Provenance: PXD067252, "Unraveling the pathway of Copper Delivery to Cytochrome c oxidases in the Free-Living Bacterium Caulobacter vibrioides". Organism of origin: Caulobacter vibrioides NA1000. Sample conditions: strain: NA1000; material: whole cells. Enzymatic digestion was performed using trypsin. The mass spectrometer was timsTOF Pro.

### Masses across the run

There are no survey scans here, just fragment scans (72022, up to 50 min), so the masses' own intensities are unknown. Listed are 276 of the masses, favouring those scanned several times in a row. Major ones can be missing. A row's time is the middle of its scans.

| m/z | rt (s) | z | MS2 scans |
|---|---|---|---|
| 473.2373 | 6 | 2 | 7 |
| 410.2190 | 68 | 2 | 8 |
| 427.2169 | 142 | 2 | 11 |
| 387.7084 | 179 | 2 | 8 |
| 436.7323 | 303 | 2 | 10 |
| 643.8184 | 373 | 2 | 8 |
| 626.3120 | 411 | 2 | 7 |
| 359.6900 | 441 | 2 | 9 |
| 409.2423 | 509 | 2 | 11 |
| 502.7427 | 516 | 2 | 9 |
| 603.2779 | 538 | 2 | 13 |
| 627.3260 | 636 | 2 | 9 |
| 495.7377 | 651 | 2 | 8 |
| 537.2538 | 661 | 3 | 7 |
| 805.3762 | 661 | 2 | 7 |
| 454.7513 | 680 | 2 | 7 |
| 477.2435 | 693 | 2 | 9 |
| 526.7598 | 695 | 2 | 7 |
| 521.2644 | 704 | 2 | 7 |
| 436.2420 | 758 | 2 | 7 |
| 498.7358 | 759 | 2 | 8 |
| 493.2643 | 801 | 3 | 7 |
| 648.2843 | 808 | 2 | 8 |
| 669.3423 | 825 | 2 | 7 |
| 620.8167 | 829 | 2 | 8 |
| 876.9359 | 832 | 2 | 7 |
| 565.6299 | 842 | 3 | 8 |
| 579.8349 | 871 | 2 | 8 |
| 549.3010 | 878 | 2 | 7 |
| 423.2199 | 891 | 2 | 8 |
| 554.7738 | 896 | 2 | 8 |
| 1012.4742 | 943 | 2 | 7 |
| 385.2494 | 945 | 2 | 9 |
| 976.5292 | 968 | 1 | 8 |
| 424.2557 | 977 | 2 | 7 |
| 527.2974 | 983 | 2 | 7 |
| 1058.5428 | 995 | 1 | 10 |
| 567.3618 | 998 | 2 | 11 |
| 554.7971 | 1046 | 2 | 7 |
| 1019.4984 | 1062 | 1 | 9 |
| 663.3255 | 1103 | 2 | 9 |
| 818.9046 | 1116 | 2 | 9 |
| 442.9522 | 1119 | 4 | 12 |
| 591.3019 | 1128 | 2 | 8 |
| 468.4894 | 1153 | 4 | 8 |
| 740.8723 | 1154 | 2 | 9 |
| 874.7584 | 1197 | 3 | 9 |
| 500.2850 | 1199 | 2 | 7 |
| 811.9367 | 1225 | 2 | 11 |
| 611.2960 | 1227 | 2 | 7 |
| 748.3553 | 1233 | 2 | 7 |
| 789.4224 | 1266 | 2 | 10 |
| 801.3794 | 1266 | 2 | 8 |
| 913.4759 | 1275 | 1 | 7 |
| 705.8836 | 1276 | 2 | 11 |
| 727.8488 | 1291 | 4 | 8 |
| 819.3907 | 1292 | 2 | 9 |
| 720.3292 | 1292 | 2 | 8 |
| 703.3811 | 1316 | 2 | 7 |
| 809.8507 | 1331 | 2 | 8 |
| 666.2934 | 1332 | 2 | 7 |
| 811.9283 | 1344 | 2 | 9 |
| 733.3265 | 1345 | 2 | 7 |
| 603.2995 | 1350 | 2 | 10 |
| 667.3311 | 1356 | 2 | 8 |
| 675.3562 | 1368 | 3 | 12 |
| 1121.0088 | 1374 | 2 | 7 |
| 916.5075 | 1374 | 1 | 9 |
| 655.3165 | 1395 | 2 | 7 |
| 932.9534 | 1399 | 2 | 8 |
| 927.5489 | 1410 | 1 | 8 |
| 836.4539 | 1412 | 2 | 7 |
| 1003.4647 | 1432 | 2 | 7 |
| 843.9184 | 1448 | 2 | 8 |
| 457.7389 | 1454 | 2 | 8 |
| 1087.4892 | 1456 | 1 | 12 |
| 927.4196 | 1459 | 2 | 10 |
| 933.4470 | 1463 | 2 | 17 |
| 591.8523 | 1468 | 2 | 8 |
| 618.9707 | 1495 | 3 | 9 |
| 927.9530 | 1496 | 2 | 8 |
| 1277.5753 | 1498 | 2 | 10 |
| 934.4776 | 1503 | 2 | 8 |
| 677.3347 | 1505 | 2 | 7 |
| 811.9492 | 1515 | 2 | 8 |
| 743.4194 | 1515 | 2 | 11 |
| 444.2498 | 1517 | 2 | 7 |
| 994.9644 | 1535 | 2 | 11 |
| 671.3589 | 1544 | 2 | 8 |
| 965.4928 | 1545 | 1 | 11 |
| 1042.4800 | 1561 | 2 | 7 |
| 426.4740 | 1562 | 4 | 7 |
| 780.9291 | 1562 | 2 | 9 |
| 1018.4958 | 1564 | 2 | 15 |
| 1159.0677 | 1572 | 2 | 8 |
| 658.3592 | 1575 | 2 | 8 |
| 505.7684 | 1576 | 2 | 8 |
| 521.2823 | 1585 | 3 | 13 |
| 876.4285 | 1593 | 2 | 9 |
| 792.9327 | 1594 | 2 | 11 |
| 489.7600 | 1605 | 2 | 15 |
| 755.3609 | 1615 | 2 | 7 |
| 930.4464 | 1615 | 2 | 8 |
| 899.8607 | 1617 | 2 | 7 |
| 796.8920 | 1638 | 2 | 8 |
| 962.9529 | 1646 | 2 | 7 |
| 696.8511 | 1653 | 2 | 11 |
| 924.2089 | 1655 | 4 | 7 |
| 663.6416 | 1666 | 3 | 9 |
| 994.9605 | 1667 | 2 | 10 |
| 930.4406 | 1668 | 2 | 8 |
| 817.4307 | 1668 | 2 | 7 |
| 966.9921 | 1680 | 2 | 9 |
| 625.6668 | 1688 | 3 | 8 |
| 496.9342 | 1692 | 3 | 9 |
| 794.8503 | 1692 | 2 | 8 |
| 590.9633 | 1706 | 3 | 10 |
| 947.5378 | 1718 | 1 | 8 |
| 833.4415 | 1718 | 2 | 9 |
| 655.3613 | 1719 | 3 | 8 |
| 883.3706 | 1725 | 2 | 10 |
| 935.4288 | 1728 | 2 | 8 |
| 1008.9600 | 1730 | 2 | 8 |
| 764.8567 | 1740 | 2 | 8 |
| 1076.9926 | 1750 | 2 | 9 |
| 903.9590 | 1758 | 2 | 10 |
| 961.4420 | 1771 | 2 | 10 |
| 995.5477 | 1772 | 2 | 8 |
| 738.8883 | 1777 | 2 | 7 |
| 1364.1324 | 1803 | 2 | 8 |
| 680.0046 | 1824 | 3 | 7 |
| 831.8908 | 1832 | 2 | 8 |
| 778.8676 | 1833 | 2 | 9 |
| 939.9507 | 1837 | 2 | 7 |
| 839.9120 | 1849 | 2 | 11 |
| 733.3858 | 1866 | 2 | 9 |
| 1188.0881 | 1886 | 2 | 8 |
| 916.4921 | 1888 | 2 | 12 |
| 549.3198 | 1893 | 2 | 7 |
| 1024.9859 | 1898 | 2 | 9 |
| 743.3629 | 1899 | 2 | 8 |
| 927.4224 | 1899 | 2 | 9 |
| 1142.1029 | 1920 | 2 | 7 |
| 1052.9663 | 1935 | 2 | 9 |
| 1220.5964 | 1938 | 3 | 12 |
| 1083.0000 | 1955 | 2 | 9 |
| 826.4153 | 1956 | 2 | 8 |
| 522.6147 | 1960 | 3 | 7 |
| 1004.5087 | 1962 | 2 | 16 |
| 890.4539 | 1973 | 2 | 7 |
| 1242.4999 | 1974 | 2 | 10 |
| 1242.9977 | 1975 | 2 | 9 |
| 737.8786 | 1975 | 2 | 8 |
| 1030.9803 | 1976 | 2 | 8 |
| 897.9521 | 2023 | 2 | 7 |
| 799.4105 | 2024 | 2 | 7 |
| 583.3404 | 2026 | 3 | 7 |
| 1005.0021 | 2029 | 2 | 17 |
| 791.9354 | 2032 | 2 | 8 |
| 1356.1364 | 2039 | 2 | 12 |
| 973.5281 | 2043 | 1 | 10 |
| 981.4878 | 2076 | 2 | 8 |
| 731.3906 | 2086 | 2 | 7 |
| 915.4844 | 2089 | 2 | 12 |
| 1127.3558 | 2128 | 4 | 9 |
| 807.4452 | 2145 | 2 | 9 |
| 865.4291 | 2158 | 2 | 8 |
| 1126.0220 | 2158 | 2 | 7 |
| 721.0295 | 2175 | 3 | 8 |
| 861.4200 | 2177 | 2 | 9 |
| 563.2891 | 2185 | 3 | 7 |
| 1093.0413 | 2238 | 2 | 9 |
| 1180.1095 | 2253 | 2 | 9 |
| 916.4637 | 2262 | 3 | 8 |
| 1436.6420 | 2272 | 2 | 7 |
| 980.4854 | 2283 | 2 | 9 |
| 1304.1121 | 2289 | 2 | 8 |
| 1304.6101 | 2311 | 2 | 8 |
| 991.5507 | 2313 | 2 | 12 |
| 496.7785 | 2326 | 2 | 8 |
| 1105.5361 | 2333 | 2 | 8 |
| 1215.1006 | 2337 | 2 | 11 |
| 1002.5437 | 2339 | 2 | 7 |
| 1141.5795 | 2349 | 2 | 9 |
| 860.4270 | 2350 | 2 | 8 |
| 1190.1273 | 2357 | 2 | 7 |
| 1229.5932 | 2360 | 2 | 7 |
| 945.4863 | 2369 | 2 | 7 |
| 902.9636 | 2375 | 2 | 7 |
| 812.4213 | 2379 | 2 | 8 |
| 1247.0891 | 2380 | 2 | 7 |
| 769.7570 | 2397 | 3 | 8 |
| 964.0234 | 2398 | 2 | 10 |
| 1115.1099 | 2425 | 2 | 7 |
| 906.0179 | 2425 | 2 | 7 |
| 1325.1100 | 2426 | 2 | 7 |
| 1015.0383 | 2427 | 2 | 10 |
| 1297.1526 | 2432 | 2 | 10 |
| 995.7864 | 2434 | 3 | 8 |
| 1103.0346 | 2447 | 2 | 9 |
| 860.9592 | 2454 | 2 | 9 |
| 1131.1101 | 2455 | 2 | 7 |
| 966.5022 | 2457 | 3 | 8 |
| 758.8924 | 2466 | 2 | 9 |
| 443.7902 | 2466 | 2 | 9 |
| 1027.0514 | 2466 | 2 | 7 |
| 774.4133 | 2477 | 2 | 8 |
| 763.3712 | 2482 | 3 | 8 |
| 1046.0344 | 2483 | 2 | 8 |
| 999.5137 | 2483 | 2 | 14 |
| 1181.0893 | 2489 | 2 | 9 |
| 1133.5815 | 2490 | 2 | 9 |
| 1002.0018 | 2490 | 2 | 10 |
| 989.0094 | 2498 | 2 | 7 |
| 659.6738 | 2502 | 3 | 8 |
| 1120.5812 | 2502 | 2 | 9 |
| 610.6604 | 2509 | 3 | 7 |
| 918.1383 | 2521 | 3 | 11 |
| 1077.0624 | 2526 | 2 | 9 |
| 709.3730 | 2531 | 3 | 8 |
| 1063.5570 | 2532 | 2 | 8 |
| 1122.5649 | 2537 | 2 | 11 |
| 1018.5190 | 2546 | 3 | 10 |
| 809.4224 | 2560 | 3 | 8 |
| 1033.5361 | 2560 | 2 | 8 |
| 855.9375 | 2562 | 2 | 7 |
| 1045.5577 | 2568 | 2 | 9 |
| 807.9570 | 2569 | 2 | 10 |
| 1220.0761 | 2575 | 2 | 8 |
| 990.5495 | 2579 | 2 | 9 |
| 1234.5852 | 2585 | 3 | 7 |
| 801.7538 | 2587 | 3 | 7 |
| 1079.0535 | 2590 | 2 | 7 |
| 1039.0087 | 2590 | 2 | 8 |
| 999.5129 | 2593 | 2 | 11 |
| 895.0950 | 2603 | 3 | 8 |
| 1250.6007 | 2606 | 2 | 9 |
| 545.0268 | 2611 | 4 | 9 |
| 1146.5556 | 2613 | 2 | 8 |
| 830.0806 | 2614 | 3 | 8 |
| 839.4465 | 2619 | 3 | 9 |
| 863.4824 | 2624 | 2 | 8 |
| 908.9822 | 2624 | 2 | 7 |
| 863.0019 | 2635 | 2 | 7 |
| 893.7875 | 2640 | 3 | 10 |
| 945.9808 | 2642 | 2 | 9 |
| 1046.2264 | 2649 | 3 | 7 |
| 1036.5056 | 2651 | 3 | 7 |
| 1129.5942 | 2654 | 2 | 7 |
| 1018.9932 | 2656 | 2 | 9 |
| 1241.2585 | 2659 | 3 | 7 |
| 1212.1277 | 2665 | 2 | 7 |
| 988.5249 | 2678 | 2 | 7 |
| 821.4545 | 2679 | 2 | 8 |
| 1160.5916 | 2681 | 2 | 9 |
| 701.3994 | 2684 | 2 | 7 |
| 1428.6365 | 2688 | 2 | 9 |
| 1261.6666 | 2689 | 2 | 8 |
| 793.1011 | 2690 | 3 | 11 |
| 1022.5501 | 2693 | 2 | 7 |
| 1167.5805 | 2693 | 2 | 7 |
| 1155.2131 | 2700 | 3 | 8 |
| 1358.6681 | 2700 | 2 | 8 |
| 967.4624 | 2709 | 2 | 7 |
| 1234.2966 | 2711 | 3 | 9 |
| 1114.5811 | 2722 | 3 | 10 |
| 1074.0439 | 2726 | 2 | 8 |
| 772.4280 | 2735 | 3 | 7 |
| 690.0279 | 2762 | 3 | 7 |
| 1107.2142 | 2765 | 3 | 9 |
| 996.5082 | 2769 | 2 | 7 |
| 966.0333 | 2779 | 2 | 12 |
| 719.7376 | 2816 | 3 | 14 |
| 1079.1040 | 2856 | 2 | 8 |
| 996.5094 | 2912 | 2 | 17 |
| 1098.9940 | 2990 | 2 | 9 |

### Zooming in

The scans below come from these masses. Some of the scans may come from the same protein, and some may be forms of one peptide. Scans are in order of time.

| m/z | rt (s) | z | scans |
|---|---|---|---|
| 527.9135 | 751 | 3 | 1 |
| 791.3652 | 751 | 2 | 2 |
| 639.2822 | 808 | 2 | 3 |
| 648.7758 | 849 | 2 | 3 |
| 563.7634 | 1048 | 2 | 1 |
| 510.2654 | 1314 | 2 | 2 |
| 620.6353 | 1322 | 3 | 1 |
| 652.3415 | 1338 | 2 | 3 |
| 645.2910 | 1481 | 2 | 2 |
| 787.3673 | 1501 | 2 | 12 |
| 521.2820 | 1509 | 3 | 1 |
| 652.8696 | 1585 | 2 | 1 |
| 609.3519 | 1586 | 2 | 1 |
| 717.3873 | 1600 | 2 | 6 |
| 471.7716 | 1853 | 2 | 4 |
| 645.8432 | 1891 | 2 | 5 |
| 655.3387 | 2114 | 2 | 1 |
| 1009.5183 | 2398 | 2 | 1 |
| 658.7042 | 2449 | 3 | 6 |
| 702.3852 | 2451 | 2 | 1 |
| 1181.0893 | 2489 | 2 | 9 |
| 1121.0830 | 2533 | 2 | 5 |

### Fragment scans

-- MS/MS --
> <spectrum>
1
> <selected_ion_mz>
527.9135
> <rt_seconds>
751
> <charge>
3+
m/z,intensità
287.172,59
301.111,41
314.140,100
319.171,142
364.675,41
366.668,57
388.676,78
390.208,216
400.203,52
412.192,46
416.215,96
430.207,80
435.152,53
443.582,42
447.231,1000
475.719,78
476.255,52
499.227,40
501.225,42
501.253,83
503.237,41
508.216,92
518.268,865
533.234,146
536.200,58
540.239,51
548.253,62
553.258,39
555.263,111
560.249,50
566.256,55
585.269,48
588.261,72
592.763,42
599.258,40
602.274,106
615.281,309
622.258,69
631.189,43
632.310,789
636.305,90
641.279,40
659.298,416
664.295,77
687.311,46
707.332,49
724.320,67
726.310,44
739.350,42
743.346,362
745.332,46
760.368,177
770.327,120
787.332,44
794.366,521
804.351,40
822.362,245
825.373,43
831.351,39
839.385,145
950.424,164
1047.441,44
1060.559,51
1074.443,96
Hits:
- TGKEADGYQNAGASGR: 0.99
Explained peaks: 287.17 b3, 319.17 y3, 390.21 y4, 416.22 b4, 430.21 y5-NH3, 447.23 y5, 475.72 b9²⁺, 518.27 y6, 602.27 b6, 615.28 y7-NH3, 632.31 y7, 659.30 b7, 743.35 y8-NH3, 760.37 y8, 794.37 a8, 804.35 b8-H2O, 822.36 b8, 950.42 b9, 1047.44 b10-NH3

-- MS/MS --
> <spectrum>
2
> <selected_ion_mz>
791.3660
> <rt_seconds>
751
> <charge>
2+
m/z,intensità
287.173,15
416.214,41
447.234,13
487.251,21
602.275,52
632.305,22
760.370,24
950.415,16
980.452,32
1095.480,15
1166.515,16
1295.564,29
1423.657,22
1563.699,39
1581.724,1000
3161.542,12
Same neutral mass as scan 1, at another charge and at about the same time. The peaks in common include that scan's b3, b4, b6, b9, y5, y7 and y8.
Hits:
- TGKEADGYQNAGASGR: 0.99
Explained peaks: 287.17 b3, 416.21 b4, 447.23 y5, 487.25 b5, 602.28 b6, 632.31 y7, 760.37 y8, 950.42 b9, 980.45 y10, 1095.48 y11, 1166.52 y12, 1295.56 y13, 1423.66 y14, 1581.72 p

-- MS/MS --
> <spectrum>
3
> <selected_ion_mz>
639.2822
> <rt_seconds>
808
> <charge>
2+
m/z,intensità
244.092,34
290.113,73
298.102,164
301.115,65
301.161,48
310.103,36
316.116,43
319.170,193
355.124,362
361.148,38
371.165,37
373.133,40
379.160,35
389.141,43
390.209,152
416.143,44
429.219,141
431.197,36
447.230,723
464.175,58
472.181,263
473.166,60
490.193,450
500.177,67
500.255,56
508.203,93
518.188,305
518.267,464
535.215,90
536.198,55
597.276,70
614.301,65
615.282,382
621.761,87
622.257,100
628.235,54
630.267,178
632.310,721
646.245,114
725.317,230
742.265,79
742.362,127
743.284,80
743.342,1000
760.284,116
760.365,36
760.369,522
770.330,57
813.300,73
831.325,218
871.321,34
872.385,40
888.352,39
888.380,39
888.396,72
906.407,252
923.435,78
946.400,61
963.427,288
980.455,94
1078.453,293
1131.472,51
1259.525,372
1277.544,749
Against scan 2, the neutral mass is about 304.17 Da lighter. The peaks in common include that scan's y5, y7, y8 and y10. Shifted by that mass: scan 2's b6 to 298.10 (b3 here), b9 to 646.25 (b6 here).
Hits:
- (pyro)-EADGYQNAGASGR: 0.75
Explained peaks: 244.09 int. ADG, 298.10 b3, 301.16 y3-H2O, 319.17 y3, 355.12 b4, 371.17 int. QNAG, 390.21 y4, 429.22 y5-H2O, 447.23 y5, 464.18 int. DGYQ, 490.19 a5, 500.18 b5-H2O, 500.26 y6-H2O, 518.19 b5, 518.27 y6, 614.30 y7-H2O, 615.28 y7-NH3, 628.24 b6-H2O, 630.27 p-H2O²⁺, 632.31 y7, 646.25 b6, 742.36 y8-H2O, 743.34 y8-NH3, 760.28 b7, 760.37 y8, 831.33 b8, 871.32 b9-NH3, 888.35 b9, 906.41 y9-NH3, 923.44 y9, 963.43 y10-NH3, 980.46 y10, 1078.45 y11-NH3, 1277.54 p

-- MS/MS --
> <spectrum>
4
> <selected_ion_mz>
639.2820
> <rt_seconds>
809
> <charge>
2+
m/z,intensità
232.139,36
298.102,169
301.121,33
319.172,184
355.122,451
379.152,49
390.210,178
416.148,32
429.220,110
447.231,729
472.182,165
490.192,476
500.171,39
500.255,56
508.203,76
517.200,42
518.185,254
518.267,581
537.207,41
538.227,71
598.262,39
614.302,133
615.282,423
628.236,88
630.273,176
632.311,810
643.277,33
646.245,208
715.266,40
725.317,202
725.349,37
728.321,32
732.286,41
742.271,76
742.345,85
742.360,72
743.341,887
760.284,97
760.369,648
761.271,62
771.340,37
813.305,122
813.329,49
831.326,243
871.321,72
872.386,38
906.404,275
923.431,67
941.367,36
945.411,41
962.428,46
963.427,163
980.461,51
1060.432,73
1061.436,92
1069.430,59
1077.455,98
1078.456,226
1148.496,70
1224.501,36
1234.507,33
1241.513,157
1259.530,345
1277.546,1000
Against scan 2, this peptide measures about 304.17 Da lighter. Recurring here: scan 2's y5, y7, y8 and y10. Shifted by that mass: scan 2's b6 to 298.10 (b3 here), b9 to 646.25 (b6 here).
Hits:
- EAD(-h2o)GYQNAGASGR: 0.80
- E(-h2o)ADGYQNAGASGR: 0.10
Explained peaks (first sequence): 232.14 y2, 298.10 b3, 319.17 y3, 355.12 b4, 390.21 y4, 429.22 y5-H2O, 447.23 y5, 490.19 a5, 500.17 b5-H2O, 500.26 y6-H2O, 518.19 b5, 518.27 y6, 614.30 y7-H2O, 615.28 y7-NH3, 628.24 b6-H2O, 630.27 p-H2O²⁺, 632.31 y7, 646.25 b6, 742.27 b7-H2O, 742.36 y8-H2O, 743.34 y8-NH3, 760.28 b7, 760.37 y8, 813.31 b8-H2O, 831.33 b8, 871.32 b9-NH3, 906.40 y9-NH3, 923.43 y9, 941.37 b10-H2O, 963.43 y10-NH3, 980.46 y10, 1060.43 y11-NH3, 1061.44 y11-NH3 isotope, 1077.46 y11, 1148.50 y12, 1277.55 p

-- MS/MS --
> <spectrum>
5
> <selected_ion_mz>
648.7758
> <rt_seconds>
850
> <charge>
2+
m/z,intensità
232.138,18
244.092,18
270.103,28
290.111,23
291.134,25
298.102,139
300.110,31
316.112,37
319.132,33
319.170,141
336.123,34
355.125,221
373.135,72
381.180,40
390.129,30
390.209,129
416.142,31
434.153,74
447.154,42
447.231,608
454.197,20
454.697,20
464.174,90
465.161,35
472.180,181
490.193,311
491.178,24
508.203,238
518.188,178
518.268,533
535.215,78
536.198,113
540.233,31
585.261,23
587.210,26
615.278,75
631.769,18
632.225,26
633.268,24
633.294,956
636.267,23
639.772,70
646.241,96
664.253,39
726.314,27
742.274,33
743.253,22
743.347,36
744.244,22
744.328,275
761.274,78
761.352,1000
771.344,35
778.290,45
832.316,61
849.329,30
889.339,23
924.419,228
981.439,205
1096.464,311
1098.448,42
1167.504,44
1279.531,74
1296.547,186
Against scan 1, this peptide measures about 285.18 Da lighter. Recurring here: scan 1's y3, y4, y5 and y6.
Hits:
- EADGYQN(deam)AGASGR: 0.99
Explained peaks: 232.14 y2, 244.09 int. QN(deam), 298.10 b3-H2O, 316.11 b3, 319.17 y3, 355.13 b4-H2O, 373.14 b4, 381.18 y8²⁺, 390.21 y4, 447.23 y5, 454.20 y9-NH3²⁺, 454.70 y9-NH3²⁺ isotope, 464.17 int. DGYQ, 508.20 a5, 518.19 b5-H2O, 518.27 y6, 536.20 b5, 615.28 y7-H2O, 633.29 y7, 639.77 p-H2O²⁺, 646.24 b6-H2O, 664.25 b6, 743.35 y8-H2O, 744.33 y8-NH3, 761.27 b7-H2O, 761.35 y8, 832.32 b8-H2O, 889.34 b9-H2O, 924.42 y9, 981.44 y10, 1096.46 y11, 1167.50 y12, 1296.55 p

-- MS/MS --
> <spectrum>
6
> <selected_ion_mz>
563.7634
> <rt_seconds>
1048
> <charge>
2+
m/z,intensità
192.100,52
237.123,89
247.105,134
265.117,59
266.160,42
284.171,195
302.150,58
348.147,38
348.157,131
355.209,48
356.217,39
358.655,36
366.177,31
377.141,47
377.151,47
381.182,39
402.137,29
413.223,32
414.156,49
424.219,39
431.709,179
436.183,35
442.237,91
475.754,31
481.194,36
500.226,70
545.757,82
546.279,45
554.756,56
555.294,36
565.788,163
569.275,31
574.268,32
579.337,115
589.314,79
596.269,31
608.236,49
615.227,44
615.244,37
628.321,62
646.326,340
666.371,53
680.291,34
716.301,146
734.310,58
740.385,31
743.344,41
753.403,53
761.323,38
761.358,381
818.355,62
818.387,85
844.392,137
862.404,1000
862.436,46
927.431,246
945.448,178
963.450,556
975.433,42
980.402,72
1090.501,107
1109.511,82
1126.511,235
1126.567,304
Hits:
- YTTDGFSAHK: 0.99
Explained peaks: 237.12 a2, 247.11 b2-H2O, 265.12 b2, 266.16 y2-H2O, 284.17 y2, 348.16 b3-H2O, 355.21 y3, 381.18 y7²⁺, 431.71 y8²⁺, 442.24 y4, 481.19 b4, 554.76 p-H2O²⁺, 589.31 y5, 628.32 y6-H2O, 646.33 y6, 743.34 y7-H2O, 761.36 y7, 844.39 y8-H2O, 862.40 y8, 945.45 y9-H2O, 963.45 y9, 980.40 b9, 1126.51 p

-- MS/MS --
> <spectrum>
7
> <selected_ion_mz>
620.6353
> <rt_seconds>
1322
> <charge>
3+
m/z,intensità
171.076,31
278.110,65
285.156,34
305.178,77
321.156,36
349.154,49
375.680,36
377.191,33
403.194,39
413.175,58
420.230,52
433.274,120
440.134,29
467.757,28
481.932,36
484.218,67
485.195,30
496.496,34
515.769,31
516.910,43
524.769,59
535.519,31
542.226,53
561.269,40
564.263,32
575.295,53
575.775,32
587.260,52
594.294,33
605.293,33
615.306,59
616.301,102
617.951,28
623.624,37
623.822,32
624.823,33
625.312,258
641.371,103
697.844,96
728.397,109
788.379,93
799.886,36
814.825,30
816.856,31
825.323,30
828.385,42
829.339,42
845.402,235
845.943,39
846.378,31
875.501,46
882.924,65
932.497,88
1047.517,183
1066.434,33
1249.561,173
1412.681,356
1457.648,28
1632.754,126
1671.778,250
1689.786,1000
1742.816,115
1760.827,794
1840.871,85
Hits:
- VAGGYYTTDGFSAHKTGK: 0.99
Explained peaks: 285.16 b4, 305.18 y3, 433.27 y4, 616.30 y12-H2O²⁺, 625.31 y12²⁺, 641.37 y6, 697.84 y13-H2O²⁺, 728.40 y7, 788.38 y14²⁺, 845.40 y16²⁺, 932.50 y9, 1047.52 y10, 1412.68 y13, 1632.75 y15, 1671.78 y16-H2O, 1689.79 y16, 1742.82 y17-H2O, 1760.83 y17

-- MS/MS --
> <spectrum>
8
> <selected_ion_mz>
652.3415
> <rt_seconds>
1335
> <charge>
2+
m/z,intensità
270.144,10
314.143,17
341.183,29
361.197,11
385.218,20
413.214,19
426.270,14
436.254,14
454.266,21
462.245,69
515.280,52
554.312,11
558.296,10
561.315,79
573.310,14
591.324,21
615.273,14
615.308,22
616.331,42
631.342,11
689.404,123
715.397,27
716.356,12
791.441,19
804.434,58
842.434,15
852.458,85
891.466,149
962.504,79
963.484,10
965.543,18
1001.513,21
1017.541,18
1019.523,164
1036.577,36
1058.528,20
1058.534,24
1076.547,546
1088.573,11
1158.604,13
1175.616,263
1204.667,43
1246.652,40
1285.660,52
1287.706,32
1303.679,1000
Hits:
- GAVGGASDKVTWR: 0.99
Explained peaks: 361.20 y2, 385.22 a6, 413.21 b6, 462.25 y3, 561.32 y4, 615.27 b8, 689.40 y5, 804.43 y6, 842.43 b10, 891.47 y7, 962.50 y8, 1001.51 y9-H2O, 1019.52 y9, 1058.53 y10-H2O, 1076.55 y10, 1175.62 y11, 1246.65 y12, 1303.68 p

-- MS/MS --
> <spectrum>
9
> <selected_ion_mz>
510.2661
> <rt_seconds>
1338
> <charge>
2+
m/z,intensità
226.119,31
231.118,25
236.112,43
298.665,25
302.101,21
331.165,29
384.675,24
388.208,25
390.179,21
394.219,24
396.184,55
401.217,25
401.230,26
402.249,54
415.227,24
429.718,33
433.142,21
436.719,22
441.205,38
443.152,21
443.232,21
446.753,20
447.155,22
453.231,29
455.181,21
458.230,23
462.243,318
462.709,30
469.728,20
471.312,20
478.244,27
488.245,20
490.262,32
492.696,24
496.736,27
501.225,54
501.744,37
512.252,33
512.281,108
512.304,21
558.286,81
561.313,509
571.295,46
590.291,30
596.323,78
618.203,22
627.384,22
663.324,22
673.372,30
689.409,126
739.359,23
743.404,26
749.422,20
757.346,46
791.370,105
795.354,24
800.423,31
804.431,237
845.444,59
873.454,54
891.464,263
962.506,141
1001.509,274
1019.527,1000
Against scan 8, the neutral mass is about 284.15 Da lighter. Shared peaks include scan 8's y3, y4, y5, y6, y7 and y8. Shifted by that mass: scan 8's b10 to 558.29 (b6 here).
Hits:
- GASDKVTWR: 0.99
Explained peaks: 441.21 b5-H2O, 462.24 y3, 501.74 p-NH3²⁺, 558.29 b6, 561.31 y4, 689.41 y5, 804.43 y6, 873.45 y7-H2O, 891.46 y7, 962.51 y8, 1019.53 p

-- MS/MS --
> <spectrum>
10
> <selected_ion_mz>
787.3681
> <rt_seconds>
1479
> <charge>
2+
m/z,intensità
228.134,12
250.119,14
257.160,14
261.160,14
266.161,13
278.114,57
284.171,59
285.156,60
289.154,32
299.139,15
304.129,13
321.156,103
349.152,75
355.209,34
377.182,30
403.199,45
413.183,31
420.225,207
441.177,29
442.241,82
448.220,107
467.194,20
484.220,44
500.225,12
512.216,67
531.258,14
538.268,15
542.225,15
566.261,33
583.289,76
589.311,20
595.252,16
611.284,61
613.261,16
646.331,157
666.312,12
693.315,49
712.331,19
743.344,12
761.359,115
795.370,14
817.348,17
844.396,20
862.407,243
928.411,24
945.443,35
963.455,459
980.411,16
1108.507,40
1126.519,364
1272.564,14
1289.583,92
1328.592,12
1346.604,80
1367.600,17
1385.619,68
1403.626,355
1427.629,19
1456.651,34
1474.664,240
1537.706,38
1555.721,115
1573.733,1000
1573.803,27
Compared with scan 7, this peptide measures about 286.16 Da lighter. Shared peaks include scan 7's b4. Shifted by that mass: scan 7's y6 to 355.21 (y3 here), y7 to 442.24 (y4 here), y9 to 646.33 (y6 here), y10 to 761.36 (y7 here), y13 to 1126.52 (y10 here).
Hits:
- VAGGYYTTDGFSAHK: 0.99
Explained peaks: 228.13 b3, 257.16 a4, 266.16 y2-H2O, 278.11 int. GGY, 284.17 y2, 285.16 b4, 349.15 int. AGGY, 355.21 y3, 420.23 a5, 441.18 int. GGYY, 442.24 y4, 448.22 b5, 583.29 a6, 589.31 y5, 611.28 b6, 646.33 y6, 693.32 y13-H2O²⁺, 712.33 b7, 743.34 y7-H2O, 761.36 y7, 795.37 b8-H2O, 844.40 y8-H2O, 862.41 y8, 928.41 b9, 945.44 y9-H2O, 963.46 y9, 1108.51 y10-H2O, 1126.52 y10, 1272.56 b13-H2O, 1289.58 y11, 1328.59 y12-H2O, 1346.60 y12, 1385.62 y13-H2O, 1403.63 y13, 1427.63 b14, 1456.65 y14-H2O, 1474.66 y14, 1573.73 p

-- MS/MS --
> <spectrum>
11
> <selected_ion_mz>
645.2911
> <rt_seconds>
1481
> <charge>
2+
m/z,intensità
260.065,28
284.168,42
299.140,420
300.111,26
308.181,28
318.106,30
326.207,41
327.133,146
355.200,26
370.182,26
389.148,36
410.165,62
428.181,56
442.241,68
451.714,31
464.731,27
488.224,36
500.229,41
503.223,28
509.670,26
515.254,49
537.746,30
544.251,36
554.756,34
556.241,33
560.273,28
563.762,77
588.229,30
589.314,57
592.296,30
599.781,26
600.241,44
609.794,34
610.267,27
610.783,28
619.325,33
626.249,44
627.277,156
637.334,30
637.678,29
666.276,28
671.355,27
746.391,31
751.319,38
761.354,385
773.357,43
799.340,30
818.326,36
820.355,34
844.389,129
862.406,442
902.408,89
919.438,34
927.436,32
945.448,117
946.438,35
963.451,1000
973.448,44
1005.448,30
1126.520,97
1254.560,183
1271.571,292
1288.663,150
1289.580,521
Compared with scan 6, the neutral mass is about 163.06 Da heavier. Shared peaks include scan 6's y2, y4, y5, y7, y8 and y9. Moved by the same mass: scan 6's b2 to 428.18 (b3 here).
Hits:
- YYTTDGFSAHK: 0.99
Explained peaks: 284.17 y2, 299.14 a2, 327.13 b2, 410.17 b3-H2O, 428.18 b3, 442.24 y4, 554.76 y10-H2O²⁺, 563.76 y10²⁺, 589.31 y5, 626.25 b5-H2O, 761.35 y7, 844.39 y8-H2O, 862.41 y8, 945.45 y9-H2O, 946.44 y9-NH3, 963.45 y9, 1126.52 y10, 1289.58 p

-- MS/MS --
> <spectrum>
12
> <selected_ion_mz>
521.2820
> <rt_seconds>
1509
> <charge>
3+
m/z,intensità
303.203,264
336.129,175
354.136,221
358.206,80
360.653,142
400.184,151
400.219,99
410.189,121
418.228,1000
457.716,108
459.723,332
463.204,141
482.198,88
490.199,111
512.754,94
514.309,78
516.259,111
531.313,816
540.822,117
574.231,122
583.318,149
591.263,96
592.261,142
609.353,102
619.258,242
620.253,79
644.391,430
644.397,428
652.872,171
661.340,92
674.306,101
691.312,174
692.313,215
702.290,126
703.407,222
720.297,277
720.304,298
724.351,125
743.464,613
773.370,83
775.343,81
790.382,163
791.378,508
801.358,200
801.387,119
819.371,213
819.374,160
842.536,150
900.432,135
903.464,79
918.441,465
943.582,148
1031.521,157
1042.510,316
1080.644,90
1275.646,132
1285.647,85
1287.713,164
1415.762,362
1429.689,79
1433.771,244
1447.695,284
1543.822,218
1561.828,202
Hits:
- GAESHHTVVLIDGVK: 0.99
Explained peaks: 303.20 y3, 360.65 b7²⁺, 400.22 y4-H2O, 410.19 b8²⁺, 418.23 y4, 459.72 b9²⁺, 463.20 int. SHHT, 482.20 b5, 531.31 y5, 540.82 y10²⁺, 591.26 a6, 609.35 y11²⁺, 619.26 b6, 644.40 y6, 652.87 y12²⁺, 692.31 a7, 702.29 b7-H2O, 720.30 b7, 743.46 y7, 791.38 a8, 801.36 b8-H2O, 819.37 b8, 842.54 y8, 900.43 b9-H2O, 918.44 b9, 943.58 y9, 1031.52 b10, 1080.64 y10, 1287.71 y12-NH3, 1415.76 y13-H2O, 1433.77 y13, 1561.83 p

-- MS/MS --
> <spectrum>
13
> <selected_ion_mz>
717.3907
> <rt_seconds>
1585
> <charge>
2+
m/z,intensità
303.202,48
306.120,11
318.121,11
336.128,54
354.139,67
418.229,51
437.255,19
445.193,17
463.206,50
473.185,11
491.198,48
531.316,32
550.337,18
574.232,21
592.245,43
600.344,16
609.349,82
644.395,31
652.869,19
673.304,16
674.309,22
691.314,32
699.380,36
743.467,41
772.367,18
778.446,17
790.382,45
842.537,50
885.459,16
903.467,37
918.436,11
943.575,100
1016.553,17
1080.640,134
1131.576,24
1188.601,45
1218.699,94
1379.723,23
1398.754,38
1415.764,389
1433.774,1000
Against scan 12, the neutral mass is about 128.06 Da lighter. Recurring here: scan 12's y5, y6, y7, y8, y9, y10, y11²⁺ and y12²⁺. Shifted by that mass: scan 12's b5 to 354.14 (b3 here), b6 to 491.20 (b4 here), b7 to 592.25 (b5 here), b8 to 691.31 (b6 here), b9 to 790.38 (b7 here).
Hits:
- ESHHTVVLIDGVK: 0.99
Explained peaks: 303.20 y3, 336.13 b3-H2O, 354.14 b3, 418.23 y4, 463.21 a4, 473.19 b4-H2O, 491.20 b4, 531.32 y5, 574.23 b5-H2O, 592.25 b5, 600.34 y11-H2O²⁺, 609.35 y11²⁺, 644.40 y6, 652.87 y12²⁺, 673.30 b6-H2O, 691.31 b6, 743.47 y7, 772.37 b7-H2O, 790.38 b7, 842.54 y8, 885.46 b8-H2O, 903.47 b8, 943.58 y9, 1016.55 b9, 1080.64 y10, 1131.58 b10, 1188.60 b11, 1433.77 p

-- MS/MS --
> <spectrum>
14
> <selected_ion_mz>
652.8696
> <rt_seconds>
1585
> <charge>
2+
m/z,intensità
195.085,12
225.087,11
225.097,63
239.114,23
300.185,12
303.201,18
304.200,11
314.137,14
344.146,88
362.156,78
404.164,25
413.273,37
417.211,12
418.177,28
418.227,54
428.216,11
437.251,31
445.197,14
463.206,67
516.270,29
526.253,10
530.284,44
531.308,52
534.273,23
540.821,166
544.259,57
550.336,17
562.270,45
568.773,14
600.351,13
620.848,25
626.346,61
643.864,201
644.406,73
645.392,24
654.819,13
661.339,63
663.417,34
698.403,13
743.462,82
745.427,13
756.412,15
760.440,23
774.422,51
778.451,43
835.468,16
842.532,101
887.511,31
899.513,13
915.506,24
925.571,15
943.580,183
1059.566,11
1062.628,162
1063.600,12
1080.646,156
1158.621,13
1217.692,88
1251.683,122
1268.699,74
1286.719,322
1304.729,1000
Compared with scan 13, this peptide measures about 129.04 Da lighter. Recurring here: that scan's y3, y4, y5, y7, y8, y9 and y10. Moved by the same mass: that scan's b3 to 225.10 (b2 here), b4 to 362.16 (b3 here), b5 to 463.21 (b4 here), b6 to 562.27 (b5 here), b7 to 661.34 (b6 here).
Hits:
- SHHTVVLIDGVK: 0.99
Explained peaks: 225.10 b2, 239.11 int. HT, 303.20 y3, 344.15 b3-H2O, 362.16 b3, 413.27 int. TVVL, 418.23 y4, 437.25 int. HTVV, 445.20 b4-H2O, 463.21 b4, 530.28 b10²⁺, 531.31 y5, 534.27 a5, 540.82 y10²⁺, 544.26 b5-H2O, 562.27 b5, 600.35 y11-H2O²⁺, 643.86 p-H2O²⁺, 661.34 b6, 743.46 y7, 756.41 b7-H2O, 774.42 b7, 842.53 y8, 887.51 b8, 925.57 y9-H2O, 943.58 y9, 1059.57 b10, 1062.63 y10-H2O, 1063.60 y10-NH3, 1080.65 y10, 1158.62 b11, 1217.69 y11, 1304.73 p

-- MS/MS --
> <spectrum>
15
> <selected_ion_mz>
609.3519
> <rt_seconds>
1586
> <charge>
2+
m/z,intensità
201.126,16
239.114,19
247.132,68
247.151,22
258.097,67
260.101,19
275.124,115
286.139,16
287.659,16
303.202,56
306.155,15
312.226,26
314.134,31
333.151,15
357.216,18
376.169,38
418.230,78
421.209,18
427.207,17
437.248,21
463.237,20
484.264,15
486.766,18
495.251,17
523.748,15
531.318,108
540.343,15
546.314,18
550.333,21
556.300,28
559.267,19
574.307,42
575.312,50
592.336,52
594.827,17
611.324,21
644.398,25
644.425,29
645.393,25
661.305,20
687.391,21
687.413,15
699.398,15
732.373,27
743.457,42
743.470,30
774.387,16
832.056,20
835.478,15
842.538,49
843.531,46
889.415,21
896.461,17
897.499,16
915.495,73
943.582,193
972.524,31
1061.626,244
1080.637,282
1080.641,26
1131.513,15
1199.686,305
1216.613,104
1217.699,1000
Relative to scan 14, the neutral mass is about 87.04 Da lighter. Recurring here: that scan's y3, y4, y5, y7, y8, y9 and y10. Shifted by that mass: that scan's b3 to 275.12 (b2 here), b4 to 376.17 (b3 here), b6 to 574.31 (b5 here), b7 to 687.39 (b6 here), b10 to 972.52 (b9 here).
Hits:
- HHTVVLIDGVK: 0.99
Explained peaks: 247.13 a2, 275.12 b2, 286.14 int. IDG, 287.66 b5²⁺, 303.20 y3, 312.23 int. VVL, 376.17 b3, 418.23 y4, 437.25 int. HTVV, 486.77 b9²⁺, 531.32 y5, 546.31 a5, 556.30 b5-H2O, 574.31 b5, 644.40 y6, 687.39 b6, 743.47 y7, 842.54 y8, 897.50 b8-H2O, 915.50 b8, 943.58 y9, 972.52 b9, 1080.64 y10, 1217.70 p

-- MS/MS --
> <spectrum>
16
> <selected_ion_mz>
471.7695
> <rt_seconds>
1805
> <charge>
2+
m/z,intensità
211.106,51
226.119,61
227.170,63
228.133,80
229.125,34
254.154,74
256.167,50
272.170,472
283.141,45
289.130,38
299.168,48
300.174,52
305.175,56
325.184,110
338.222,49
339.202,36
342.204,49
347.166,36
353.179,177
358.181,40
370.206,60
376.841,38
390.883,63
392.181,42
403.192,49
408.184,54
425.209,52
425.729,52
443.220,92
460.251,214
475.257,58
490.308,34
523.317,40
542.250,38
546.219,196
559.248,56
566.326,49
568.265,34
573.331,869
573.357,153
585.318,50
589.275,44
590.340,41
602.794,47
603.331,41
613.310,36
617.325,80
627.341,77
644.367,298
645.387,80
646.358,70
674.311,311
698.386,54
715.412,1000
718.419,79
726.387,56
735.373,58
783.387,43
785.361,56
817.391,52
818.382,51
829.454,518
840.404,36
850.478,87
Hits:
- LNAALLDGR: 0.99
Explained peaks: 211.11 b2-NH3, 228.13 b2, 299.17 b3, 342.20 int. LLD, 347.17 y3, 353.18 b4-NH3, 370.21 b4, 443.22 y4-NH3, 460.25 y4, 573.33 y5, 627.34 y6-NH3, 644.37 y6, 698.39 y7-NH3, 715.41 y7, 829.45 y8

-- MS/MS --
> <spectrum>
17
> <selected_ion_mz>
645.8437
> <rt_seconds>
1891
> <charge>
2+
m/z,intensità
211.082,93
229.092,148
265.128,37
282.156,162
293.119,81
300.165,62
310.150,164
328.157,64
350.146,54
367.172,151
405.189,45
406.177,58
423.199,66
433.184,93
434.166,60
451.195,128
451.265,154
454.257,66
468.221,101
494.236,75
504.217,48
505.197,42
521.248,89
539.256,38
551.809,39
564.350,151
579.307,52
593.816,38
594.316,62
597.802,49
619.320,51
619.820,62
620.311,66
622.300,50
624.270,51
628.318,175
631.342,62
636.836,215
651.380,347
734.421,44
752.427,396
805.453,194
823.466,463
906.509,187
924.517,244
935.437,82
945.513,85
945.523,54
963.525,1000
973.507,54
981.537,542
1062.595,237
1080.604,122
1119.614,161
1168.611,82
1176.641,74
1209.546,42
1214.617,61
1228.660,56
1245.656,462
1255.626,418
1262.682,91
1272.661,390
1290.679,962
Hits:
- NGGVGT(-h2o)ATSLYIR: 0.55
Explained peaks: 211.08 b3-H2O, 229.09 b3, 300.17 a4, 310.15 b4-H2O, 328.16 b4, 367.17 b5-H2O, 451.20 b6-NH3, 451.27 y3, 468.22 b6, 521.25 b7-H2O, 539.26 b7, 564.35 y4, 622.30 b8-H2O, 636.84 p-H2O²⁺, 651.38 y5, 734.42 y6-H2O, 752.43 y6, 805.45 y7-H2O, 823.47 y7, 906.51 y8, 945.51 y9-H2O, 963.53 y9, 1062.60 y10, 1119.61 y11, 1176.64 y12, 1290.68 p

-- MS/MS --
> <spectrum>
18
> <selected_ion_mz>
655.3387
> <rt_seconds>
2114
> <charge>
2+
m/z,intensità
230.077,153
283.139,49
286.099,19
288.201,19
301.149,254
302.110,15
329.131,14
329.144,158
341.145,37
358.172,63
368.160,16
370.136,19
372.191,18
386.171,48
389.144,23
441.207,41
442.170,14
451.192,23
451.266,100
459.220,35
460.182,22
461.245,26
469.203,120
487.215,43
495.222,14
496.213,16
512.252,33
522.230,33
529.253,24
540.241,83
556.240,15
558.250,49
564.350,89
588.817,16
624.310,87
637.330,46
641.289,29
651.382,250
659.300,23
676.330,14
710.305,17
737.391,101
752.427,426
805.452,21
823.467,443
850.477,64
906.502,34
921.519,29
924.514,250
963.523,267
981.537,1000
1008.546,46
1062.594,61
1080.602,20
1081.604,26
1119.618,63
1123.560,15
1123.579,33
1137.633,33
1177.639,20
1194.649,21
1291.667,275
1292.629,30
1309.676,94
Hits:
- N(deam)GGVGTATSLYIR: 0.99
Explained peaks: 230.08 b3, 288.20 y2, 301.15 a4, 329.14 b4, 358.17 a5, 368.16 b5-H2O, 386.17 b5, 451.27 y3, 459.22 a6, 469.20 b6-H2O, 487.22 b6, 540.24 b7-H2O, 558.25 b7, 564.35 y4, 588.82 y12-H2O²⁺, 641.29 b8-H2O, 651.38 y5, 659.30 b8, 752.43 y6, 805.45 y7-H2O, 823.47 y7, 906.50 y8-H2O, 924.51 y8, 963.52 y9-H2O, 981.54 y9, 1062.59 y10-H2O, 1080.60 y10, 1081.60 y10 isotope, 1119.62 y11-H2O, 1137.63 y11, 1194.65 y12, 1309.68 p

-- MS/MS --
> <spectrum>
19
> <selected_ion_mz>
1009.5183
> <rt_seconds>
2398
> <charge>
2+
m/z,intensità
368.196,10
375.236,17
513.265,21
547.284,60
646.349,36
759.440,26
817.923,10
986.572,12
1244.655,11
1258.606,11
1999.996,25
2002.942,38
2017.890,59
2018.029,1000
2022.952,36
Hits:
- PSSIQGGFNSGNLLVGDISR: 0.90
Explained peaks: 375.24 y3, 513.27 b5, 547.28 y5, 646.35 y6, 759.44 y7, 986.57 y9, 1244.66 y12, 2018.03 p

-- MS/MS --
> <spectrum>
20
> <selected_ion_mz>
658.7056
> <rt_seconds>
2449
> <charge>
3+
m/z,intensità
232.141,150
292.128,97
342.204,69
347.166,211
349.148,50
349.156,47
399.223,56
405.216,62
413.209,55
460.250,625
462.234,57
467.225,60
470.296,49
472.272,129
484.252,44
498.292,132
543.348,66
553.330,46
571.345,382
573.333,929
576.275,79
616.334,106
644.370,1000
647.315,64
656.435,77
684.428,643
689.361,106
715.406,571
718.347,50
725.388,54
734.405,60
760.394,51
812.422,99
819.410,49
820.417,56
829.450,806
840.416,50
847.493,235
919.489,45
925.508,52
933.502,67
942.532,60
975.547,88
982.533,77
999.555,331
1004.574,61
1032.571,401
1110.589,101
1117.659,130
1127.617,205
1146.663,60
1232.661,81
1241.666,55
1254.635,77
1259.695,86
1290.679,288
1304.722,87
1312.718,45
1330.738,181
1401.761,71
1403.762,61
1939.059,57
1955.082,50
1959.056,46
Relative to scan 16, this peptide measures about 1031.57 Da heavier. The peaks in common include scan 16's y3, y4, y5, y6, y7 and y8. Shifted by that mass: that scan's b2 to 1259.70 (b11 here), b3 to 1330.74 (b12 here), b4 to 1401.76 (b13 here).
Hits:
- TKELVIYQGLNAALLDGR: 0.99
Explained peaks: 232.14 y2, 292.13 int. YQ, 342.20 int. ELV, 347.17 y3, 349.15 int. YQG, 399.22 int. LLDG, 460.25 y4, 462.23 int. IYQG, 470.30 int. KELV, 472.27 b4, 543.35 a5, 553.33 b5-H2O, 571.35 b5, 573.33 y5, 644.37 y6, 656.44 a6, 684.43 b6, 715.41 y7, 812.42 y8-NH3, 829.45 y8, 847.49 b7, 925.51 y9-NH3, 942.53 y9, 975.55 b8, 982.53 y10-NH3, 999.56 y10, 1004.57 a9, 1032.57 b9, 1110.59 y11-NH3, 1127.62 y11, 1259.70 b11, 1290.68 y12, 1312.72 b12-H2O, 1330.74 b12, 1401.76 b13, 1403.76 y13

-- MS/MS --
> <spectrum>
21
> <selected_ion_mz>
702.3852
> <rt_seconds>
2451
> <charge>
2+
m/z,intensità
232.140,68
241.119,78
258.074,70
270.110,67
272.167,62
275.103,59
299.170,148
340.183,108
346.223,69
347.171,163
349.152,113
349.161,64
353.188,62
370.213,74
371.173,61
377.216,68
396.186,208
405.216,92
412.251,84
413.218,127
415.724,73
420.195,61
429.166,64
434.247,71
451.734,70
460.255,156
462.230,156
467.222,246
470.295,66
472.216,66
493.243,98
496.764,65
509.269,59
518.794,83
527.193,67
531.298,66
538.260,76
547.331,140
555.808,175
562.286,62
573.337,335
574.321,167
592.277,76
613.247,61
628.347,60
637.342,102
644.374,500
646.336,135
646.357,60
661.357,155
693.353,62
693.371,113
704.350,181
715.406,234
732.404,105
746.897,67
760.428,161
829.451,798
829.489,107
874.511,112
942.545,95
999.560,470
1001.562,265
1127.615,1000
Relative to scan 16, the neutral mass is about 461.23 Da heavier. Recurring here: that scan's y3, y4, y5, y6, y7 and y8.
Hits:
- IYQGLNAALLDGR: 0.99
Explained peaks: 232.14 y2, 299.17 int. QGL, 347.17 y3, 349.15 int. YQG, 377.22 a3, 405.22 b3, 413.22 int. QGLN, 460.26 y4, 462.23 b4, 555.81 y11-NH3²⁺, 573.34 y5, 637.34 y12-NH3²⁺, 644.37 y6, 693.37 p-H2O²⁺, 715.41 y7, 829.45 y8, 942.55 y9, 999.56 y10, 1127.62 y11

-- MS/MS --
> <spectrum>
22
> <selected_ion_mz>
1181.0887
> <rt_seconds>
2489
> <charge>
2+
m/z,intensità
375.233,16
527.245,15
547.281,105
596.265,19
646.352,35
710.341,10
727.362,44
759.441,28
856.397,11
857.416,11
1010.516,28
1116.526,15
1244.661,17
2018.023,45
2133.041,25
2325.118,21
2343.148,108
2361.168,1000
Hits:
- LNDPSSIQGGFNSGNLLVGDISR as its M+1 isotope: 0.85
Explained peaks: 375.23 y3, 527.25 b5, 547.28 y5, 596.27 b6-H2O, 646.35 y6, 710.34 b7-NH3, 727.36 b7, 759.44 y7, 1116.53 b11, 1244.66 y12, 2018.02 y20, 2133.04 y21

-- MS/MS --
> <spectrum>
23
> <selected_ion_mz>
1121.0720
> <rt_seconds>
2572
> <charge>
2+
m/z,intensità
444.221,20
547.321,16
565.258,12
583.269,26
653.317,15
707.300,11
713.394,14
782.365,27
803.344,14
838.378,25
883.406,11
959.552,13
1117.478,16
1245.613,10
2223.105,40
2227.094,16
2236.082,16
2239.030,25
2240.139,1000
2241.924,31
Hits:
- APEADVAGATGAN(deam)GVAELVVTATR: 0.50
Explained peaks: 547.32 y5, 565.26 b6-H2O, 583.27 b6, 782.37 b9, 883.41 b10, 959.55 y9

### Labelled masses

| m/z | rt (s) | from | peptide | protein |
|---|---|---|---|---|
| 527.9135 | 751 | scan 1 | TGKEADGYQNAGASGR | Vitamin B12 receptor (A0A0H3C7I0) |
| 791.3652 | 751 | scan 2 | TGKEADGYQNAGASGR | Vitamin B12 receptor (A0A0H3C7I0) |
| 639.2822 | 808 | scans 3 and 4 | EAD(-h2o)GYQNAGASGR (site uncertain) | Vitamin B12 receptor (A0A0H3C7I0) |
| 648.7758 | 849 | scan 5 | EADGYQN(deam)AGASGR | Vitamin B12 receptor (A0A0H3C7I0) |
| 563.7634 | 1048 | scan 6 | YTTDGFSAHK | Vitamin B12 receptor (A0A0H3C7I0) |
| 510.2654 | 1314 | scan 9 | GASDKVTWR | Vitamin B12 receptor (A0A0H3C7I0) |
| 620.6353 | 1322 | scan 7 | VAGGYYTTDGFSAHKTGK | Vitamin B12 receptor (A0A0H3C7I0) |
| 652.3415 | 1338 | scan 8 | GAVGGASDKVTWR | Vitamin B12 receptor (A0A0H3C7I0) |
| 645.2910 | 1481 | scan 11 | YYTTDGFSAHK | Vitamin B12 receptor (A0A0H3C7I0) |
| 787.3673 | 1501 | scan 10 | VAGGYYTTDGFSAHK | Vitamin B12 receptor (A0A0H3C7I0) |
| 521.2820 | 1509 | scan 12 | GAESHHTVVLIDGVK | Vitamin B12 receptor (A0A0H3C7I0) |
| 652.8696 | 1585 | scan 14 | SHHTVVLIDGVK | Vitamin B12 receptor (A0A0H3C7I0) |
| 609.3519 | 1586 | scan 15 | HHTVVLIDGVK | Vitamin B12 receptor (A0A0H3C7I0) |
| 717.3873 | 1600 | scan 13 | ESHHTVVLIDGVK | Vitamin B12 receptor (A0A0H3C7I0) |
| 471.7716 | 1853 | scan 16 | LNAALLDGR | Vitamin B12 receptor (A0A0H3C7I0) |
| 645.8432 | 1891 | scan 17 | NGGVGT(-h2o)ATSLYIR (uncertain) | Vitamin B12 receptor (A0A0H3C7I0), if the peptide is right |
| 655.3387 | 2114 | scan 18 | N(deam)GGVGTATSLYIR | Vitamin B12 receptor (A0A0H3C7I0) |
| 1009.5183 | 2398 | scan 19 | PSSIQGGFNSGNLLVGDISR | Vitamin B12 receptor (A0A0H3C7I0) |
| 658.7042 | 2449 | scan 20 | TKELVIYQGLNAALLDGR | Vitamin B12 receptor (A0A0H3C7I0) |
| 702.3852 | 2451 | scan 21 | IYQGLNAALLDGR | Vitamin B12 receptor (A0A0H3C7I0) |
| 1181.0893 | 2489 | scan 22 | LNDPSSIQGGFNSGNLLVGDISR as its M+1 isotope | Vitamin B12 receptor (A0A0H3C7I0) |
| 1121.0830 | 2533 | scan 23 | APEADVAGATGAN(deam)GVAELVVTATR (uncertain) | Vitamin B12 receptor (A0A0H3C7I0), if the peptide is right |

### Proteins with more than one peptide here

- Scans 1, 2, 4, 5, 6, 7, 8, 9, 10, 11, 12, 13, 14, 15, 16, 18, 19, 20, 21 and 22: 18 peptides of Vitamin B12 receptor (CCNA_01826, A0A0H3C7I0). These scans cover residues 93-143, 193-236 and 273-290 of its 650 residues. Scans 3, 17 and 23 may belong here too.